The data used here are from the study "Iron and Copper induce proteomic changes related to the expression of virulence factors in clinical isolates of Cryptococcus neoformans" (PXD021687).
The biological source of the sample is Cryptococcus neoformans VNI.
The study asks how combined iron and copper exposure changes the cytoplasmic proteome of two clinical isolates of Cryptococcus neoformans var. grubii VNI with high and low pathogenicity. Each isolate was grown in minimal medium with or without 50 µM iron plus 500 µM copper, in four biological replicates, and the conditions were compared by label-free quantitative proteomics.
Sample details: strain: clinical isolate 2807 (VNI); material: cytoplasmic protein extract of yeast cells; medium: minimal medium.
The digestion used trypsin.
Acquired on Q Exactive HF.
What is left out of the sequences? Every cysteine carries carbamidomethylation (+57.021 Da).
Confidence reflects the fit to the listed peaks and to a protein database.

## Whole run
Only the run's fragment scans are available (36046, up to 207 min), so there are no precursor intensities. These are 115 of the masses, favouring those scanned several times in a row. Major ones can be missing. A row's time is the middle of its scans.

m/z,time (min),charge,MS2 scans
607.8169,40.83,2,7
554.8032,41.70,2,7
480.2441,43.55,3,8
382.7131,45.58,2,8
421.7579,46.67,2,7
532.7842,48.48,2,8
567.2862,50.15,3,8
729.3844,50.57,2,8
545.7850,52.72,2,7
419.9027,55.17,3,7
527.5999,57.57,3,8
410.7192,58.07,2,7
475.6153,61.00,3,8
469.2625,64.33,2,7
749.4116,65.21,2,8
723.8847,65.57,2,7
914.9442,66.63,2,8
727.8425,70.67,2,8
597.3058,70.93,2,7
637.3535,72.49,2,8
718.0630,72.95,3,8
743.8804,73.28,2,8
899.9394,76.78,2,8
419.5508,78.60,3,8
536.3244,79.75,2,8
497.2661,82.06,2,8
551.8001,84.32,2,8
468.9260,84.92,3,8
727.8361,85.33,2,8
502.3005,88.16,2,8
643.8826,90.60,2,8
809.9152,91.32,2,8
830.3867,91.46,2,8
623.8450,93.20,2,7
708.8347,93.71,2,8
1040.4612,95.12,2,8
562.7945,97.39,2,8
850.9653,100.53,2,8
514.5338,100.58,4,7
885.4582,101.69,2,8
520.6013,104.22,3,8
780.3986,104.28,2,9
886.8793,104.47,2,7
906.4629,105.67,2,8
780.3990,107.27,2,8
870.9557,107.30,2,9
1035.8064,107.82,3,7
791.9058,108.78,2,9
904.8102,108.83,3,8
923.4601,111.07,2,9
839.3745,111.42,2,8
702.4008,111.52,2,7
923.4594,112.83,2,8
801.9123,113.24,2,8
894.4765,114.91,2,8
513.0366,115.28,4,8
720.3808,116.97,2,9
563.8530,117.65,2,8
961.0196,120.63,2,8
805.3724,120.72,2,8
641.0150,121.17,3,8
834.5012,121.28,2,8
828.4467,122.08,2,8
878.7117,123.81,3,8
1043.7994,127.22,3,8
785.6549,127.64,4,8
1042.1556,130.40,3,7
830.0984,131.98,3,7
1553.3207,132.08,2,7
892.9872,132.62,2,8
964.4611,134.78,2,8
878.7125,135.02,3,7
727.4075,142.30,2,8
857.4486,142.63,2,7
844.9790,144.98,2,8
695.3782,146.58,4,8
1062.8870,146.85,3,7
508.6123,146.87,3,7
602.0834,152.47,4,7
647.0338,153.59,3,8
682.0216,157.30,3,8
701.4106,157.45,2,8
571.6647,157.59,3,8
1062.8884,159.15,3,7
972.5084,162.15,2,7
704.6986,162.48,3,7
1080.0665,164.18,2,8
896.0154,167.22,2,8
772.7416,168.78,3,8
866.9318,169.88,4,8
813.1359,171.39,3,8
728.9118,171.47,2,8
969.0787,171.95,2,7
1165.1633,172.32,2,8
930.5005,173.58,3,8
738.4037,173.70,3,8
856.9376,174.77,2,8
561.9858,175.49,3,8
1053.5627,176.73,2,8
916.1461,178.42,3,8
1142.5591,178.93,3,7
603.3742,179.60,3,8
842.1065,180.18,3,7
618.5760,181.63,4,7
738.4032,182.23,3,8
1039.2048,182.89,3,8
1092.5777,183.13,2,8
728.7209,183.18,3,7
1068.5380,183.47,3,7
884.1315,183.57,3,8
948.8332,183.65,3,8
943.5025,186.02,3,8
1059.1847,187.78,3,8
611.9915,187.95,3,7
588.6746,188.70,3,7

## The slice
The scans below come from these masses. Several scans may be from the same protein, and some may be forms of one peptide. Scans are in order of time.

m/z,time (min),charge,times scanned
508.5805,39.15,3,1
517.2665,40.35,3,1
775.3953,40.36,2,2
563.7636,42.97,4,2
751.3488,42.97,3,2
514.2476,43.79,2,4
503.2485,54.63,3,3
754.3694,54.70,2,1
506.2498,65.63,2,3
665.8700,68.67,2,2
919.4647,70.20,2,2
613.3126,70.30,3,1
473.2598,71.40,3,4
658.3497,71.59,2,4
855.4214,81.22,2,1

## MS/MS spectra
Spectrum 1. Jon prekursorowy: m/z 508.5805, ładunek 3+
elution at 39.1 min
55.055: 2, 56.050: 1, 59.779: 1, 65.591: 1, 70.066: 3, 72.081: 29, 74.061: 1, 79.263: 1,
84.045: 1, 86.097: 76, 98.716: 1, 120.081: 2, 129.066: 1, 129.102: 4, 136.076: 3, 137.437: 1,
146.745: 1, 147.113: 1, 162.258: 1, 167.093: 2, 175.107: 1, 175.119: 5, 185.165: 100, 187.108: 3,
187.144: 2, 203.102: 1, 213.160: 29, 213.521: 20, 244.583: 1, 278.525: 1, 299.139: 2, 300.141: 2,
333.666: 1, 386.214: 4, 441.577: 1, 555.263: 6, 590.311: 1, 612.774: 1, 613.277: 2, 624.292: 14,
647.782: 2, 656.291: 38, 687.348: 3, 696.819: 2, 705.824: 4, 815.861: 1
Fragment assignments: 175.119 y1 | 386.214 y3 | 555.263 y9++ | 612.774 y10++ | 656.291 y11++ | 705.824 y12++ | 213.160 b2 | 624.292 y11-CH4SO++ | 647.782 y11-NH3++ | 696.819 y12-H2O++ | 185.165 a2 | 187.108 internal VS | 70.066 immonium P | 72.081 immonium V | 84.045 immonium E-H2O | 86.097 immonium L/I | 120.081 immonium F | 613.277 y10++ isotope
First choice: LVSDM[Oxidation]FSGREPNR
Chance of being right: 99%

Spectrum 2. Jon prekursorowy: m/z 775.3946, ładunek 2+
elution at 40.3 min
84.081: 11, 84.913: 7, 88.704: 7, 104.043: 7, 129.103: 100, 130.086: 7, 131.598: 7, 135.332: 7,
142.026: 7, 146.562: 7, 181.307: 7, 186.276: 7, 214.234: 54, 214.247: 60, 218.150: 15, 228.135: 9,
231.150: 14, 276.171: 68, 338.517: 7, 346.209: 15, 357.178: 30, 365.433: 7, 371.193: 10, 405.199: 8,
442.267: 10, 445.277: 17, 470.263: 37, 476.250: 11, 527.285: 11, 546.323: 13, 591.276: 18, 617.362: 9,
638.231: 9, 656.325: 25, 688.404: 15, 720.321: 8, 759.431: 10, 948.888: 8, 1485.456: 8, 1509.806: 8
Fragment assignments: 218.150 y2 | 346.209 y3 | 445.277 y4 | 546.323 y5 | 617.362 y6 | 688.404 y7 | 759.431 y8 | 276.171 b2 | 476.250 b4 | 591.276 b5 | 720.321 b6 | 129.103 y1-H2O | 130.086 y1-NH3 | 84.081 immonium K-NH3
First choice: FKAEDEAAAATVQAK
Chance of being right: 99%

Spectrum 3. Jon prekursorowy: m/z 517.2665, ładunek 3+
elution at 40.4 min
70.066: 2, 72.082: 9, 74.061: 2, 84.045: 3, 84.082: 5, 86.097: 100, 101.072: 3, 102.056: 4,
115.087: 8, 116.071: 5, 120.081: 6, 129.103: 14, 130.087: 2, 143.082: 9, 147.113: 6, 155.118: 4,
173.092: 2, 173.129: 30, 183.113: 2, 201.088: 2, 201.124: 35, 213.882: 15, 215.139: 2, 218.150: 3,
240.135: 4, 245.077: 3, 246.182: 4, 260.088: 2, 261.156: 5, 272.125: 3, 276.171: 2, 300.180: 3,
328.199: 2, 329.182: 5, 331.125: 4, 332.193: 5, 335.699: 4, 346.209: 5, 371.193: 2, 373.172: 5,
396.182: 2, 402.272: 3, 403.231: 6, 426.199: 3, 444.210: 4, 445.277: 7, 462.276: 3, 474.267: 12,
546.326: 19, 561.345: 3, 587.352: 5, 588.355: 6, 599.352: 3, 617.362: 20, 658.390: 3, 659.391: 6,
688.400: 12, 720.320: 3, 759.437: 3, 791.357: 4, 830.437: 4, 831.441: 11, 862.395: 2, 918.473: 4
Same neutral mass as scan 2, in a different charge state and at about the same time. The peaks in common include that scan's b6, y2, y3, y4, y5, y6, y7 and y8.
Fragment assignments: 147.113 y1 | 74.061 y1++ | 218.150 y2 | 346.209 y3 | 445.277 y4 | 546.326 y5 | 617.362 y6 | 688.400 y7 | 759.437 y8 | 276.171 b2 | 720.320 b6 | 791.357 b7 | 396.182 b7++ | 862.395 b8 | 129.103 y1-H2O | 130.087 y1-NH3 | 201.124 y2-NH3 | 328.199 y3-H2O | 329.182 y3-NH3 | 599.352 y6-H2O | 300.180 y6-H2O++ | 335.699 y7-H2O++ | 272.125 internal EAA | 72.082 immonium V | 84.045 immonium E-H2O | 84.082 immonium K-NH3 | 101.072 immonium Q | 102.056 immonium E | 120.081 immonium F
First choice: FKAEDEAAAATVQAK
Chance of being right: 99%
Probable co-eluting peptide: LSGDALAAAGGK, charge 2, m/z 515.78; its peaks: 261.156 y3 | 332.193 y4 | 373.172 b4 | 403.231 y5 | 444.210 b5 | 474.267 y6 | 587.352 y7 | 658.390 y8 | 830.437 y10

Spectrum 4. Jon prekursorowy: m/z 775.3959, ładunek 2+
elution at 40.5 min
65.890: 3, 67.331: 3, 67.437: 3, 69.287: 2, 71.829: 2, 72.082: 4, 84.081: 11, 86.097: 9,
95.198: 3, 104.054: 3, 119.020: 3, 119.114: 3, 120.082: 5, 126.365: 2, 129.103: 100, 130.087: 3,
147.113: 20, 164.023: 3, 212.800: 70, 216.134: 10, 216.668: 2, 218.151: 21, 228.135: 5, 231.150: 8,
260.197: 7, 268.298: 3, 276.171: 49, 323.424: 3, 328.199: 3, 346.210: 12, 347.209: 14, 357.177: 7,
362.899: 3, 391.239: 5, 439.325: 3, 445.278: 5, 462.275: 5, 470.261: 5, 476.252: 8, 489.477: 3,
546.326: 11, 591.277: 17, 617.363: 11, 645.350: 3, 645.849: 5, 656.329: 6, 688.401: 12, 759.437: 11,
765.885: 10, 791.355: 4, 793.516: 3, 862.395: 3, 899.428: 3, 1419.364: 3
Same neutral mass as scan 3, at another charge and at about the same time. Recurring here: that scan's y1, y2, y3, y4, y5, y6, y7 and y8.
Fragment assignments: 147.113 y1 | 218.151 y2 | 346.210 y3 | 445.278 y4 | 546.326 y5 | 617.363 y6 | 688.401 y7 | 759.437 y8 | 276.171 b2 | 347.209 b3 | 476.252 b4 | 591.277 b5 | 791.355 b7 | 862.395 b8 | 129.103 y1-H2O | 130.087 y1-NH3 | 328.199 y3-H2O | 72.082 immonium V | 84.081 immonium K-NH3 | 120.082 immonium F
First choice: FKAEDEAAAATVQAK
Chance of being right: 99%

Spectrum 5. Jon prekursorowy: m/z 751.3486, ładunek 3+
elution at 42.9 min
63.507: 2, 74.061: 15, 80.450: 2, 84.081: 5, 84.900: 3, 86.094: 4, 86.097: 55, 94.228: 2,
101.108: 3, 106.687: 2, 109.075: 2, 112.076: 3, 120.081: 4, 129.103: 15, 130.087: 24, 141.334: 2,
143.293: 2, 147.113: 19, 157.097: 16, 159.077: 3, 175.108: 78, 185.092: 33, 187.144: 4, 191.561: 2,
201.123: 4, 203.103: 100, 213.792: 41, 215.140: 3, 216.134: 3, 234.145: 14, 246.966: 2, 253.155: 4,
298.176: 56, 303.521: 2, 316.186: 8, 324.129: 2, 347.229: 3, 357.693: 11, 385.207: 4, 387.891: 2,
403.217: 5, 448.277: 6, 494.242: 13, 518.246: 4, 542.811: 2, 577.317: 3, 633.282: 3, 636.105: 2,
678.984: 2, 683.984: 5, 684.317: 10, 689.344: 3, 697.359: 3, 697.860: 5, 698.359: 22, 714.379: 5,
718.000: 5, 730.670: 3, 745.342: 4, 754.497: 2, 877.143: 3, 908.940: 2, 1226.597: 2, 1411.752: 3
Fragment assignments: 147.113 y1 | 74.061 y1++ | 234.145 y2 | 347.229 y3 | 448.277 y4 | 577.317 y5 | 714.379 y6 | 357.693 y6++ | 494.242 y9++ | 683.984 y18+++ | 203.103 b2 | 316.186 b3 | 403.217 b4 | 518.246 b5 | 633.282 b11++ | 129.103 y1-H2O | 130.087 y1-NH3 | 216.134 y2-H2O | 185.092 b2-H2O | 298.176 b3-H2O | 385.207 b4-H2O | 175.108 a2 | 745.342 precursor-H2O+++ | 159.077 internal SA | 187.144 internal TL-CO | 201.123 internal LS | 215.140 internal TL | 324.129 internal ADH | 84.081 immonium K-NH3 | 86.097 immonium L/I | 101.108 immonium K | 120.081 immonium F | 684.317 y18+++ isotope
First choice: TTLSDNQDKFDSADHETLSK
Chance of being right: 99%

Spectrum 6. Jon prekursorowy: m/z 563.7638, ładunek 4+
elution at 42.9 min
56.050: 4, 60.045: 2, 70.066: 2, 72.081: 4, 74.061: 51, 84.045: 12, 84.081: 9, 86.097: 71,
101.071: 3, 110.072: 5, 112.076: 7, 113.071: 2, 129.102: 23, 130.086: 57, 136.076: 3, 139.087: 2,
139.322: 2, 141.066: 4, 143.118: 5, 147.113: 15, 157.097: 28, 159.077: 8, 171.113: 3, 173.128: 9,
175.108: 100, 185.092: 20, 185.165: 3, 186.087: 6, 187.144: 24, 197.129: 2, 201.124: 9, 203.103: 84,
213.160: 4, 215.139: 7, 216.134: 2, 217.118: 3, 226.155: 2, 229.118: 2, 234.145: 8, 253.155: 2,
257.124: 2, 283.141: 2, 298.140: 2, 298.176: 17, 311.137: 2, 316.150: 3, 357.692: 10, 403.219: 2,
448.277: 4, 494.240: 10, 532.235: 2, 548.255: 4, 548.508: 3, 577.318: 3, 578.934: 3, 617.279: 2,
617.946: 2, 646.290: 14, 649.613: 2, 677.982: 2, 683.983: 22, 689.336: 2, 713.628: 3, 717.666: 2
The same neutral mass as scan 5, in a different charge state and at about the same time. Shared peaks include that scan's y1, y1++, y2, y4, y5, y6++, y9++ and y18+++.
Fragment assignments: 147.113 y1 | 74.061 y1++ | 234.145 y2 | 448.277 y4 | 577.318 y5 | 357.692 y6++ | 494.240 y9++ | 689.336 y12++ | 578.934 y15+++ | 617.279 y16+++ | 646.290 y17+++ | 683.983 y18+++ | 717.666 y19+++ | 203.103 b2 | 403.219 b4 | 129.102 y1-H2O | 130.086 y1-NH3 | 216.134 y2-H2O | 217.118 y2-NH3 | 185.092 b2-H2O | 298.176 b3-H2O | 175.108 a2 | 141.066 internal SA-H2O | 159.077 internal SA | 173.128 internal LS-CO | 187.144 internal TL-CO | 197.129 internal TL-H2O | 201.124 internal LS | 215.139 internal TL | 298.140 internal LSD-H2O | 316.150 internal LSD | 60.045 immonium S | 84.045 immonium E-H2O | 84.081 immonium K-NH3 | 86.097 immonium L/I | 101.071 immonium Q | 110.072 immonium H
First choice: TTLSDNQDKFDSADHETLSK
Chance of being right: 99%

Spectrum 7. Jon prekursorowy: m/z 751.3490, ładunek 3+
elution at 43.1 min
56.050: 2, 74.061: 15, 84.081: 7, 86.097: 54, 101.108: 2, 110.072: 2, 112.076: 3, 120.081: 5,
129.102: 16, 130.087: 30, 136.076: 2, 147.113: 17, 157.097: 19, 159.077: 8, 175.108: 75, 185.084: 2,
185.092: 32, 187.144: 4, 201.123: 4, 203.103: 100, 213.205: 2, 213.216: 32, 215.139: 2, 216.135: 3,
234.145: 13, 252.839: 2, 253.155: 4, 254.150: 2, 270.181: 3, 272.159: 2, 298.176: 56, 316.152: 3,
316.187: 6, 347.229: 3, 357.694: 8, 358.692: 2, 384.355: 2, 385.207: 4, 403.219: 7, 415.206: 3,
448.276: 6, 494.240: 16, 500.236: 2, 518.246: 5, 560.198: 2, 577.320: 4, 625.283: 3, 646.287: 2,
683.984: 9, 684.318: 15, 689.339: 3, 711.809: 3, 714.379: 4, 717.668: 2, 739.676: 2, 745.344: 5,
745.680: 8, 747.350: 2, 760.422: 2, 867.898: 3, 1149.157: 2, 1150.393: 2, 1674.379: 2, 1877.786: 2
Same neutral mass as scan 6, at another charge and at about the same time. The peaks in common include that scan's y4, y5, y6++, y9++, y12++, y17+++, y18+++ and y19+++.
Fragment assignments: 147.113 y1 | 74.061 y1++ | 234.145 y2 | 347.229 y3 | 448.276 y4 | 577.320 y5 | 714.379 y6 | 357.694 y6++ | 415.206 y7++ | 494.240 y9++ | 625.283 y11++ | 689.339 y12++ | 867.898 y15++ | 646.287 y17+++ | 683.984 y18+++ | 717.668 y19+++ | 203.103 b2 | 316.187 b3 | 403.219 b4 | 518.246 b5 | 129.102 y1-H2O | 130.087 y1-NH3 | 216.135 y2-H2O | 185.092 b2-H2O | 298.176 b3-H2O | 385.207 b4-H2O | 500.236 b5-H2O | 175.108 a2 | 745.344 precursor-H2O+++ | 745.680 precursor-NH3+++ | 159.077 internal SA | 187.144 internal TL-CO | 201.123 internal LS | 215.139 internal TL | 316.152 internal LSD | 84.081 immonium K-NH3 | 86.097 immonium L/I | 101.108 immonium K | 110.072 immonium H | 120.081 immonium F | 684.318 y18+++ isotope
First choice: TTLSDNQDKFDSADHETLSK
Chance of being right: 99%

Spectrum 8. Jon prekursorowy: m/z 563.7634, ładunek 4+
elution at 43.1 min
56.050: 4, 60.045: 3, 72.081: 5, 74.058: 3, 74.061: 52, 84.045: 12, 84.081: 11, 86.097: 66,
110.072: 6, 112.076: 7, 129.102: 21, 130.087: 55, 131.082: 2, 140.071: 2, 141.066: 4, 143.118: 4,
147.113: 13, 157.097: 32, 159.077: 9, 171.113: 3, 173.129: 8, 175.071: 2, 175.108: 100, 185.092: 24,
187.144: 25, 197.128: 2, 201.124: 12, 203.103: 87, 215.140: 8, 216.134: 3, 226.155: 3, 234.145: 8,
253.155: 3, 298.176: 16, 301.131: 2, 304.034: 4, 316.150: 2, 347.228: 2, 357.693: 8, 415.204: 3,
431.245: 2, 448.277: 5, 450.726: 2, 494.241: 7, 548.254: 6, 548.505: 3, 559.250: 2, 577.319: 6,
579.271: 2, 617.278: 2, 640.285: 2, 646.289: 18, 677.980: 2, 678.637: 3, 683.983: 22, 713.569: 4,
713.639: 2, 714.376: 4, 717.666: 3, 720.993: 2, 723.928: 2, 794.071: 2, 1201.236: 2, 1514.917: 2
Same neutral mass as scan 5, at another charge and at about the same time. The peaks in common include that scan's y2, y3, y4, y5, y6, y6++, y9++ and y18+++.
Fragment assignments: 147.113 y1 | 74.061 y1++ | 234.145 y2 | 347.228 y3 | 448.277 y4 | 577.319 y5 | 714.376 y6 | 357.693 y6++ | 415.204 y7++ | 450.726 y8++ | 494.241 y9++ | 617.278 y16+++ | 646.289 y17+++ | 683.983 y18+++ | 717.666 y19+++ | 203.103 b2 | 559.250 b15+++ | 129.102 y1-H2O | 130.087 y1-NH3 | 216.134 y2-H2O | 185.092 b2-H2O | 298.176 b3-H2O | 175.108 a2 | 131.082 internal SA-CO | 141.066 internal SA-H2O | 159.077 internal SA | 173.129 internal LS-CO | 187.144 internal TL-CO | 197.128 internal TL-H2O | 201.124 internal LS | 215.140 internal TL | 316.150 internal LSD | 60.045 immonium S | 84.045 immonium E-H2O | 84.081 immonium K-NH3 | 86.097 immonium L/I | 110.072 immonium H
First choice: TTLSDNQDKFDSADHETLSK
Chance of being right: 99%

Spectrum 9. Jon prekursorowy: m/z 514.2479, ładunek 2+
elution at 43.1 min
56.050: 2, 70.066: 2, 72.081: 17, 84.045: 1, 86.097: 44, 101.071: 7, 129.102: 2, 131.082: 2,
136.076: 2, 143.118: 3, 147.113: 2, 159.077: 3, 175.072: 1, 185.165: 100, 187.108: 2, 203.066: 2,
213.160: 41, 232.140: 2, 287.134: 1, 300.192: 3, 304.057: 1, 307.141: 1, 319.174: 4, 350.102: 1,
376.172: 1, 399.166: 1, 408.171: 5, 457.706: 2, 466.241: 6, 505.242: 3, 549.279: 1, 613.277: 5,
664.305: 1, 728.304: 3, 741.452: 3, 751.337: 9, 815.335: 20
Against scan 1, the neutral mass is about 496.24 Da lighter. The peaks in common include that scan's b2. Moved by the same mass, divided by the ion's charge: scan 1's y9++ to 307.141 (y5++ here), y11++ to 408.171 (y7++ here), y12++ to 457.706 (y8++ here).
Fragment assignments: 232.140 y2 | 319.174 y3 | 466.241 y4 | 613.277 y5 | 307.141 y5++ | 728.304 y6 | 815.335 y7 | 408.171 y7++ | 457.706 y8++ | 213.160 b2 | 300.192 b3 | 549.279 y5-CH4SO | 664.305 y6-CH4SO | 751.337 y7-CH4SO | 376.172 y7-CH4SO++ | 399.166 y7-H2O++ | 185.165 a2 | 505.242 precursor-H2O++ | 175.072 internal SD-CO | 187.108 internal VS | 203.066 internal SD | 350.102 internal SDM[Oxidation] | 72.081 immonium V | 86.097 immonium L/I
First choice: LVSDM[Oxidation]FSGR
Chance of being right: 99%

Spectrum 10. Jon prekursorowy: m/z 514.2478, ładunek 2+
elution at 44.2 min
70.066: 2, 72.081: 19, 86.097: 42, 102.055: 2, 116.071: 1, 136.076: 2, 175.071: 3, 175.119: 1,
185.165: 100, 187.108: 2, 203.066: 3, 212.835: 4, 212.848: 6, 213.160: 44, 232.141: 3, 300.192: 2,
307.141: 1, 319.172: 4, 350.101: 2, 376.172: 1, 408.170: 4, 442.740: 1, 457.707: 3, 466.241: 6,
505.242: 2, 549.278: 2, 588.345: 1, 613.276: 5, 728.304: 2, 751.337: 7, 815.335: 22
The same precursor as scan 9. Shared peaks include that scan's y3, y4, y5, y5++, y6, y7, y7++ and y8++.
Fragment assignments: 175.119 y1 | 232.141 y2 | 319.172 y3 | 466.241 y4 | 613.276 y5 | 307.141 y5++ | 728.304 y6 | 815.335 y7 | 408.170 y7++ | 457.707 y8++ | 213.160 b2 | 300.192 b3 | 549.278 y5-CH4SO | 751.337 y7-CH4SO | 376.172 y7-CH4SO++ | 185.165 a2 | 505.242 precursor-H2O++ | 175.071 internal SD-CO | 187.108 internal VS | 203.066 internal SD | 350.101 internal SDM[Oxidation] | 72.081 immonium V | 86.097 immonium L/I
First choice: LVSDM[Oxidation]FSGR
Chance of being right: 99%

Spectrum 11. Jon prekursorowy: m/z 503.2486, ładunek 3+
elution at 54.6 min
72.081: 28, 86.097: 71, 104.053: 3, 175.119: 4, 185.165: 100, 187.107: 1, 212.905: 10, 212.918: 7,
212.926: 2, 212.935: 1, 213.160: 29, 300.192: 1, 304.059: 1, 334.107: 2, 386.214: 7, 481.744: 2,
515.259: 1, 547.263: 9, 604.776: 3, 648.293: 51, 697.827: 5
Against scan 1, this peptide measures about 16.00 Da lighter. Shared peaks include scan 1's b2, y1 and y3. Shifted by that mass, divided by the ion's charge: that scan's y9++ to 547.263, y10++ to 604.776, y11++ to 648.293, y12++ to 697.827.
Fragment assignments: 175.119 y1 | 386.214 y3 | 515.259 y4 | 481.744 y8++ | 547.263 y9++ | 604.776 y10++ | 648.293 y11++ | 697.827 y12++ | 213.160 b2 | 300.192 b3 | 185.165 a2 | 187.107 internal VS | 334.107 internal SDM | 72.081 immonium V | 86.097 immonium L/I | 104.053 immonium M
First choice: LVSDMFSGREPNR
Chance of being right: 99%

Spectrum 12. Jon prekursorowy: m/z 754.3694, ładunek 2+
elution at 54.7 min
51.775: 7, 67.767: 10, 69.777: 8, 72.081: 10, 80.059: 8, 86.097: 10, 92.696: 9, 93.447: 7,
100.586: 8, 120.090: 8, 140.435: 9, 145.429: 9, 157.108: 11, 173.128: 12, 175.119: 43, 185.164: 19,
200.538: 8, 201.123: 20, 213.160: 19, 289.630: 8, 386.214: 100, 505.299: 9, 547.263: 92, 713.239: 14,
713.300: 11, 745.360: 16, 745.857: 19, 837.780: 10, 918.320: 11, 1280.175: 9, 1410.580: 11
The same neutral mass as scan 11, at another charge and at about the same time. The peaks in common include scan 11's b2, y1, y3 and y9++.
Fragment assignments: 175.119 y1 | 386.214 y3 | 547.263 y9++ | 213.160 b2 | 157.108 y1-H2O | 185.164 a2 | 745.360 precursor-H2O++ | 745.857 precursor-NH3++ | 72.081 immonium V | 86.097 immonium L/I
First choice: LVSDMFSGREPNR
Chance of being right: 90%

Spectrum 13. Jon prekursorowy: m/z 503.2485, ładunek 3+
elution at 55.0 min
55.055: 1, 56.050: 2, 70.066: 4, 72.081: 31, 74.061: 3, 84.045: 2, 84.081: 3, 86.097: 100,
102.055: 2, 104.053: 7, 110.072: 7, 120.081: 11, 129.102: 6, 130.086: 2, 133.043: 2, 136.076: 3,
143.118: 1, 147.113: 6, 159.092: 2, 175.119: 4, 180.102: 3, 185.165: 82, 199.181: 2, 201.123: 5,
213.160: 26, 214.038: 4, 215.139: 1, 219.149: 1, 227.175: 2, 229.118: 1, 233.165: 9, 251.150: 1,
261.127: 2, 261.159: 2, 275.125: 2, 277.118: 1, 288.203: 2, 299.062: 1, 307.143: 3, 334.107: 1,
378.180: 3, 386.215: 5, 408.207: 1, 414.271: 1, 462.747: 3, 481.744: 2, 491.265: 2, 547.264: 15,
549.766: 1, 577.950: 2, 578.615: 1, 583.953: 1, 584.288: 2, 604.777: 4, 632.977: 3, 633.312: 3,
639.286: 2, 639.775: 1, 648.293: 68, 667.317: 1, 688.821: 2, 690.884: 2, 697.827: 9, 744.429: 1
The same precursor as scan 11 and at about the same time. The peaks in common include scan 11's b2, y1, y3, y8++, y9++, y10++, y11++ and y12++.
Fragment assignments: 175.119 y1 | 386.215 y3 | 408.207 y7++ | 481.744 y8++ | 547.264 y9++ | 604.777 y10++ | 648.293 y11++ | 697.827 y12++ | 213.160 b2 | 667.317 b12++ | 639.286 y11-H2O++ | 639.775 y11-NH3++ | 688.821 y12-H2O++ | 185.165 a2 | 334.107 internal SDM | 70.066 immonium P | 72.081 immonium V | 84.045 immonium E-H2O | 86.097 immonium L/I | 102.055 immonium E | 104.053 immonium M | 120.081 immonium F
First choice: LVSDMFSGREPNR
Chance of being right: 99%

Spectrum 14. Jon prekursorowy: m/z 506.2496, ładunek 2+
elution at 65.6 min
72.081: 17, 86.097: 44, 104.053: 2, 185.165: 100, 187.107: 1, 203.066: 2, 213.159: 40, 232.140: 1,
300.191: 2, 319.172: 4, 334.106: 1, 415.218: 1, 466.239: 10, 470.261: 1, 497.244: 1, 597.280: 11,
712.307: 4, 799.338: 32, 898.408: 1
Against scan 10, this peptide measures about 16.00 Da lighter. Shared peaks include scan 10's b2, b3, y2, y3 and y4. Moved by the same mass: scan 10's y5 to 597.280, y6 to 712.307, y7 to 799.338.
Fragment assignments: 232.140 y2 | 319.172 y3 | 466.239 y4 | 597.280 y5 | 712.307 y6 | 799.338 y7 | 898.408 y8 | 213.159 b2 | 300.191 b3 | 415.218 b4 | 185.165 a2 | 497.244 precursor-H2O++ | 187.107 internal VS | 203.066 internal SD | 334.106 internal SDM | 72.081 immonium V | 86.097 immonium L/I | 104.053 immonium M
First choice: LVSDMFSGR
Chance of being right: 99%

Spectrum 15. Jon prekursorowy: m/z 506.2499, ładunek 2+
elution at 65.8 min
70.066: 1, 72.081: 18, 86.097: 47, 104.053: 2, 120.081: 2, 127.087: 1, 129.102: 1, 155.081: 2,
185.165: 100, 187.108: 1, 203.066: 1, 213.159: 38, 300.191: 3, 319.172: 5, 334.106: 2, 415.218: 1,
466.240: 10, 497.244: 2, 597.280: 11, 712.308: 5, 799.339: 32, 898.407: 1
Same precursor as scan 14 and at about the same time. Recurring here: scan 14's b3, b4, y3, y4, y5, y6, y7 and y8.
Fragment assignments: 319.172 y3 | 466.240 y4 | 597.280 y5 | 712.308 y6 | 799.339 y7 | 898.407 y8 | 213.159 b2 | 300.191 b3 | 415.218 b4 | 185.165 a2 | 497.244 precursor-H2O++ | 187.108 internal VS | 203.066 internal SD | 334.106 internal SDM | 72.081 immonium V | 86.097 immonium L/I | 104.053 immonium M | 120.081 immonium F
First choice: LVSDMFSGR
Chance of being right: 99%

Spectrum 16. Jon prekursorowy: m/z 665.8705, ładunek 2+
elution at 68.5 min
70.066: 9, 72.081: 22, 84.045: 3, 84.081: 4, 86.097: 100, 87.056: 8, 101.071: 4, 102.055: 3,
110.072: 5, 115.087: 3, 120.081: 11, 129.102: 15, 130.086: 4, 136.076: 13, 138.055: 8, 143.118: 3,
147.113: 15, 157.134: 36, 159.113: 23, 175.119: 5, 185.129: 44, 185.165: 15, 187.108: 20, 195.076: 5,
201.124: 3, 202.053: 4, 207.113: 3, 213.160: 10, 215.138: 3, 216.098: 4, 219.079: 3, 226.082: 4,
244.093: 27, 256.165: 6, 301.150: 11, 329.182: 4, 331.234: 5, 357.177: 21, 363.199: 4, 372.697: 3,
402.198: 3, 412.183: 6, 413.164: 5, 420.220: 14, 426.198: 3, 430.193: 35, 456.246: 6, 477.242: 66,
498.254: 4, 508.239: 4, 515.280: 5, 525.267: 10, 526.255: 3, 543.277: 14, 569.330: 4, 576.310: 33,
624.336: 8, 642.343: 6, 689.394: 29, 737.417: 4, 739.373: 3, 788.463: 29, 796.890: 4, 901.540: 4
Fragment assignments: 175.119 y1 | 363.199 y3 | 420.220 y4 | 477.242 y5 | 576.310 y6 | 689.394 y7 | 788.463 y8 | 901.540 y9 | 187.108 b2 | 301.150 b3 | 430.193 b4 | 543.277 b5 | 642.343 b6 | 412.183 b4-H2O | 413.164 b4-NH3 | 525.267 b5-H2O | 526.255 b5-NH3 | 624.336 b6-H2O | 737.417 b7-H2O | 159.113 a2 | 402.198 a4 | 515.280 a5 | 185.165 internal IV-CO | 213.160 internal IV | 216.098 internal NE-CO | 226.082 internal NE-H2O | 244.093 internal NE | 357.177 internal NEI | 456.246 internal VNEI | 72.081 immonium V | 84.045 immonium E-H2O | 86.097 immonium L/I | 87.056 immonium N | 102.055 immonium E
First choice: SVNEIVLVGGSTR
Chance of being right: 99%

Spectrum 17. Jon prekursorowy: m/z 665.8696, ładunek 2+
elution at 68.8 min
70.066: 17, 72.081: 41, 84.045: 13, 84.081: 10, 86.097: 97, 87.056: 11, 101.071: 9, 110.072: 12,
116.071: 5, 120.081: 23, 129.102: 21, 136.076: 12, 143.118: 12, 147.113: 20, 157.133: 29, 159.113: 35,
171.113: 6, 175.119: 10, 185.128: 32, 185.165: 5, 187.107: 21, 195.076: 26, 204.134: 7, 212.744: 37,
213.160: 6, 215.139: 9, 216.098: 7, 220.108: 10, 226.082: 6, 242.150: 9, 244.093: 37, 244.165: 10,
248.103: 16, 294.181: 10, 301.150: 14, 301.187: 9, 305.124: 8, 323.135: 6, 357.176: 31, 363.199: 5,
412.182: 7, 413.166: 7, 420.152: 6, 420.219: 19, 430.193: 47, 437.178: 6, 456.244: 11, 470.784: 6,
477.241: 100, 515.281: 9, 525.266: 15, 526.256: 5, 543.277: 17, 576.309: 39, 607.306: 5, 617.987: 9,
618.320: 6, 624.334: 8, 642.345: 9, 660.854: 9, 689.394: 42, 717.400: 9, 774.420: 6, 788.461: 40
Same precursor as scan 16 and at about the same time. Shared peaks include that scan's b6, y1, y3, y4, y5, y6, y7 and y8.
Fragment assignments: 175.119 y1 | 363.199 y3 | 420.219 y4 | 477.241 y5 | 576.309 y6 | 689.394 y7 | 788.461 y8 | 187.107 b2 | 301.150 b3 | 430.193 b4 | 543.277 b5 | 642.345 b6 | 412.182 b4-H2O | 413.166 b4-NH3 | 525.266 b5-H2O | 624.334 b6-H2O | 159.113 a2 | 515.281 a5 | 185.165 internal IV-CO | 213.160 internal IV | 216.098 internal NE-CO | 226.082 internal NE-H2O | 244.093 internal NE | 357.176 internal NEI | 456.244 internal VNEI | 72.081 immonium V | 84.045 immonium E-H2O | 86.097 immonium L/I | 87.056 immonium N
First choice: SVNEIVLVGGSTR
Chance of being right: 99%

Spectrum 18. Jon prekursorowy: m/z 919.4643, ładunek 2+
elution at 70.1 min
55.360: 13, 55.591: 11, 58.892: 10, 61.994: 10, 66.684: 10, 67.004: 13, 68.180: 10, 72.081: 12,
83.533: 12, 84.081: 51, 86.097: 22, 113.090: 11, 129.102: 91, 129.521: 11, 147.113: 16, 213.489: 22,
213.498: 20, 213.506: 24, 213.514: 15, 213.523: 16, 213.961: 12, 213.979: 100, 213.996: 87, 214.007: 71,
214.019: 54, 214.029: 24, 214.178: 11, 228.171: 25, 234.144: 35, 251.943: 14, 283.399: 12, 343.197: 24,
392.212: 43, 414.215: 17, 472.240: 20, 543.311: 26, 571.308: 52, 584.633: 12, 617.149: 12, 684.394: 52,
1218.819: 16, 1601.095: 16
Fragment assignments: 147.113 y1 | 234.144 y2 | 392.212 y4 | 228.171 b2 | 343.197 b3 | 472.240 b4 | 571.308 b5 | 684.394 b6 | 129.102 y1-H2O | 543.311 a5 | 72.081 immonium V | 84.081 immonium K-NH3 | 86.097 immonium L/I
First choice: KVDEVISSLDTMQSASK
Chance of being right: 99%

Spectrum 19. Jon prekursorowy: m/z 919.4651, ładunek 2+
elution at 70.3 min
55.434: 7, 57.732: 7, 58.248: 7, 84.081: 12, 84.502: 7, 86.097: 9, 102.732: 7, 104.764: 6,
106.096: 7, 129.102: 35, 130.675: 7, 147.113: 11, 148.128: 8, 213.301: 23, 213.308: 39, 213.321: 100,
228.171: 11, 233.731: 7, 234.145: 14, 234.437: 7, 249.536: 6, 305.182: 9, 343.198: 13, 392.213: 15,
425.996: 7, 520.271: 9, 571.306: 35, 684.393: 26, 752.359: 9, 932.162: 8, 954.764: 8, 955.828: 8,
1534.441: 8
Same precursor as scan 18 and at about the same time. The peaks in common include scan 18's b2, b3, b5, b6, y1, y2 and y4.
Fragment assignments: 147.113 y1 | 234.145 y2 | 305.182 y3 | 392.213 y4 | 520.271 y5 | 752.359 y7 | 228.171 b2 | 343.198 b3 | 571.306 b5 | 684.393 b6 | 129.102 y1-H2O | 84.081 immonium K-NH3 | 86.097 immonium L/I
First choice: KVDEVISSLDTMQSASK
Chance of being right: 99%

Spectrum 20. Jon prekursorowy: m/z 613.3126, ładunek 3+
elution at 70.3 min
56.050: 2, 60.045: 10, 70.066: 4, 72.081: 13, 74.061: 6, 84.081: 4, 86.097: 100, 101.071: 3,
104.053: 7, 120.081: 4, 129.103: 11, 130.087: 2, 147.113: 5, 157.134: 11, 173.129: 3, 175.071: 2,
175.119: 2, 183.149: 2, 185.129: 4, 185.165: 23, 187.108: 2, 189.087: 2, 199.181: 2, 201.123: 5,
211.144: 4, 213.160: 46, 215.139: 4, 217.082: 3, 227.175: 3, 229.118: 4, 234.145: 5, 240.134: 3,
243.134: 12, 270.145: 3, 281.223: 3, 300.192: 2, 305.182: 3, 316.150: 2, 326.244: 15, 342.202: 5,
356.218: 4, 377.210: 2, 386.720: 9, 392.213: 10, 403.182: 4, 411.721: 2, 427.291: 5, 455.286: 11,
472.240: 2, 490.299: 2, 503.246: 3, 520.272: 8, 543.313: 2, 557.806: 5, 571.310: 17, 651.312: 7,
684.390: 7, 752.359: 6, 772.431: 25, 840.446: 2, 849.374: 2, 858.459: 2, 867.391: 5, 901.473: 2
Same neutral mass as scan 19, at another charge and at about the same time. Shared peaks include that scan's b5, b6, y1, y2, y3, y4, y5 and y7.
Fragment assignments: 147.113 y1 | 74.061 y1++ | 234.145 y2 | 305.182 y3 | 392.213 y4 | 520.272 y5 | 651.312 y6 | 752.359 y7 | 867.391 y8 | 472.240 b4 | 571.310 b5 | 684.390 b6 | 858.459 b8 | 129.103 y1-H2O | 130.087 y1-NH3 | 503.246 y5-NH3 | 849.374 y8-H2O | 211.144 b2-NH3 | 377.210 b7-H2O++ | 840.446 b8-H2O | 543.313 a5 | 173.129 internal IS-CO | 175.071 internal SS | 189.087 internal DT-CO | 201.123 internal IS | 217.082 internal DT | 229.118 internal EV | 300.192 internal VIS | 316.150 internal SLD | 342.202 internal EVI | 403.182 internal SSLD | 60.045 immonium S | 72.081 immonium V | 84.081 immonium K-NH3 | 86.097 immonium L/I | 101.071 immonium Q | 104.053 immonium M
First choice: KVDEVISSLDTMQSASK
Chance of being right: 99%
Probable co-eluting peptide: VLIEPSVNSIR, charge 2, m/z 613.86; its peaks: 175.119 y1 | 213.160 b2 | 326.244 b3 | 455.286 b4 | 772.431 y7 | 901.473 y8

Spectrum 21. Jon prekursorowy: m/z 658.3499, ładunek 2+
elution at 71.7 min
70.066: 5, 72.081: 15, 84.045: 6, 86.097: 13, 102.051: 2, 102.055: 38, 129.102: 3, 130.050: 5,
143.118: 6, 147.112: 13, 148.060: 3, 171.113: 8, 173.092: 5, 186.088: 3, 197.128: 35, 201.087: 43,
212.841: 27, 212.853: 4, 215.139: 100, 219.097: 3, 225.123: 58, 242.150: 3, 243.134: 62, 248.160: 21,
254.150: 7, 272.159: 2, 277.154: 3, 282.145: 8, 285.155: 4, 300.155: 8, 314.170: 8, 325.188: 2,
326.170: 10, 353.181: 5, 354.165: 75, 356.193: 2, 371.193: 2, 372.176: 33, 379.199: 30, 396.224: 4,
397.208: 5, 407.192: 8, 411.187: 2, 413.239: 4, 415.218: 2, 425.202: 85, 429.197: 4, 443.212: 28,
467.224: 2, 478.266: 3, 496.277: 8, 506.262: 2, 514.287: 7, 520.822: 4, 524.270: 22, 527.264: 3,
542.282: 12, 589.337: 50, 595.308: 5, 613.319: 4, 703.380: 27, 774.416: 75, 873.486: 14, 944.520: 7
Fragment assignments: 147.112 y1 | 248.160 y2 | 379.199 y3 | 589.337 y5 | 703.380 y6 | 774.416 y7 | 873.486 y8 | 944.520 y9 | 243.134 b2 | 372.176 b3 | 443.212 b4 | 542.282 b5 | 613.319 b6 | 129.102 y1-H2O | 225.123 b2-H2O | 354.165 b3-H2O | 425.202 b4-H2O | 524.270 b5-H2O | 595.308 b6-H2O | 102.055 a1 | 215.139 a2 | 415.218 a4 | 514.287 a5 | 143.118 internal AV-CO | 171.113 internal AV | 173.092 internal EA-CO | 186.088 internal AN | 201.087 internal EA | 242.150 internal AVA | 282.145 internal EAV-H2O | 285.155 internal VAN | 300.155 internal EAV | 314.170 internal LEA | 325.188 internal NPI | 356.193 internal AVAN | 371.193 internal EAVA | 396.224 internal ANPI | 413.239 internal LEAV | 70.066 immonium P | 72.081 immonium V | 84.045 immonium E-H2O | 86.097 immonium L/I
First choice: ELEAVANPIMTK
Chance of being right: 99%

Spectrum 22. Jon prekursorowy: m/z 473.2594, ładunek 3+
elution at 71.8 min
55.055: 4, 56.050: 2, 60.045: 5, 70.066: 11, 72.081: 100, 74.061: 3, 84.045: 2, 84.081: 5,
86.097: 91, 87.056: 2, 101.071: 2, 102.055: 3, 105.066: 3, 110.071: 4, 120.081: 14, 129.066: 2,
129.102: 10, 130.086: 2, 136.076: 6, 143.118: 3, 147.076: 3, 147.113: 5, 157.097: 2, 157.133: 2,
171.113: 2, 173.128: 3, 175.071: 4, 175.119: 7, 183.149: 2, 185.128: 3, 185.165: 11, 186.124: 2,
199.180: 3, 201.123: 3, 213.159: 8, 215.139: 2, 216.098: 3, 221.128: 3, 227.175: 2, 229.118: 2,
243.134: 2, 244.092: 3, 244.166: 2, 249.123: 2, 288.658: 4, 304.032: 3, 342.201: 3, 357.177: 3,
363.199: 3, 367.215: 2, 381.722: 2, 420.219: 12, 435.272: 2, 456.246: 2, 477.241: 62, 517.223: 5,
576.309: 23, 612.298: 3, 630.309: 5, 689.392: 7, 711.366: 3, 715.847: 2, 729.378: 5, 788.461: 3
Relative to scan 16, the neutral mass is about 87.03 Da heavier. Recurring here: scan 16's y1, y3, y4, y5, y6, y7 and y8. Moved by the same mass: that scan's b4 to 517.223 (b5 here), b5 to 630.309 (b6 here), b6 to 729.378 (b7 here).
Fragment assignments: 175.119 y1 | 363.199 y3 | 420.219 y4 | 477.241 y5 | 576.309 y6 | 288.658 y6++ | 689.392 y7 | 788.461 y8 | 175.071 b2 | 517.223 b5 | 630.309 b6 | 729.378 b7 | 612.298 b6-H2O | 711.366 b7-H2O | 60.045 a1 | 147.076 a2 | 129.102 internal VG-CO | 157.097 internal VG | 185.165 internal IV-CO | 213.159 internal IV | 215.139 internal EI-CO | 216.098 internal NE-CO | 243.134 internal EI | 244.092 internal NE | 342.201 internal EIV | 357.177 internal NEI | 456.246 internal VNEI | 72.081 immonium V | 74.061 immonium T | 84.045 immonium E-H2O | 86.097 immonium L/I | 87.056 immonium N | 102.055 immonium E
First choice: SSVNEIVLVGGSTR
Chance of being right: 99%

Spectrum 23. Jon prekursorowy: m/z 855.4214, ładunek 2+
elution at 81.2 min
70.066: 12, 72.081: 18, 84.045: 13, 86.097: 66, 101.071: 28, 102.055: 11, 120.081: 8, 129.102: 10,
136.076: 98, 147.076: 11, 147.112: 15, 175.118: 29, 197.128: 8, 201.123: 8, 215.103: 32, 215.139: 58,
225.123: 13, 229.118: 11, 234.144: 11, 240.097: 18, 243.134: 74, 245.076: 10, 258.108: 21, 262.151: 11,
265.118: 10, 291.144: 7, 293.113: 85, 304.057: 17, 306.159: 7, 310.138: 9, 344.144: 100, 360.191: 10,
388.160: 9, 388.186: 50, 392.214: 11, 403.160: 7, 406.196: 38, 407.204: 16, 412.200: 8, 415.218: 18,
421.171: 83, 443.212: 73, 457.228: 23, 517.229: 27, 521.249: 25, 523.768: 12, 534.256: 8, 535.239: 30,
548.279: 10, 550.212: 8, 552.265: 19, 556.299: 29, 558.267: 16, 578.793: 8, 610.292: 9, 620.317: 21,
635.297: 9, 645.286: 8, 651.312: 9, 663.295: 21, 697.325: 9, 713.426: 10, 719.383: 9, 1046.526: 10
Compared with scan 18, this peptide measures about 128.09 Da lighter. Shared peaks include that scan's y1, y2 and y4. Moved by the same mass: scan 18's b4 to 344.144 (b3 here), b5 to 443.212 (b4 here), b6 to 556.299 (b5 here).
Fragment assignments: 147.112 y1 | 234.144 y2 | 392.214 y4 | 651.312 y6 | 534.256 y10++ | 215.103 b2 | 344.144 b3 | 443.212 b4 | 556.299 b5 | 129.102 y1-H2O | 415.218 a4 | 457.228 internal DEVI | 72.081 immonium V | 84.045 immonium E-H2O | 86.097 immonium L/I | 101.071 immonium Q | 102.055 immonium E
First choice: VDEVISSLDTMQSASK
Chance of being right: 90%

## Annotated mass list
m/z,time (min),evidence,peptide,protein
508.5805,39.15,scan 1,LVSDM[Oxidation]FSGREPNR,SSA1
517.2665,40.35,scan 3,FKAEDEAAAATVQAK,SSA1
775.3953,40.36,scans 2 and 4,FKAEDEAAAATVQAK,SSA1
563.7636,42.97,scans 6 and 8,TTLSDNQDKFDSADHETLSK,SSA1
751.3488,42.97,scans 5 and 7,TTLSDNQDKFDSADHETLSK,SSA1
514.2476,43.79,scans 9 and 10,LVSDM[Oxidation]FSGR,SSA1
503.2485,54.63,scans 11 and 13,LVSDMFSGREPNR,SSA1
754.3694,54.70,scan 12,LVSDMFSGREPNR,SSA1
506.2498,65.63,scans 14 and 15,LVSDMFSGR,SSA1
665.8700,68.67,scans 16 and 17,SVNEIVLVGGSTR,SSA1
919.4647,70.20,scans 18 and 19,KVDEVISSLDTMQSASK,SSA1
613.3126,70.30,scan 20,KVDEVISSLDTMQSASK,SSA1
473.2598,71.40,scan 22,SSVNEIVLVGGSTR,SSA1
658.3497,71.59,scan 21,ELEAVANPIMTK,SSA1
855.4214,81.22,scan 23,VDEVISSLDTMQSASK,SSA1

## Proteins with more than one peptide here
- Scans 1, 2, 3, 4, 5, 6, 7, 8, 9, 10, 11, 12, 13, 14, 15, 16, 17, 18, 19, 20, 21, 22 and 23: 9 peptides of Transcriptional coregulator SSA1 (SSA1, J9VZ70). These scans cover residues 327-340, 347-359, 523-537, 549-585 and 594-605 of its 643 residues.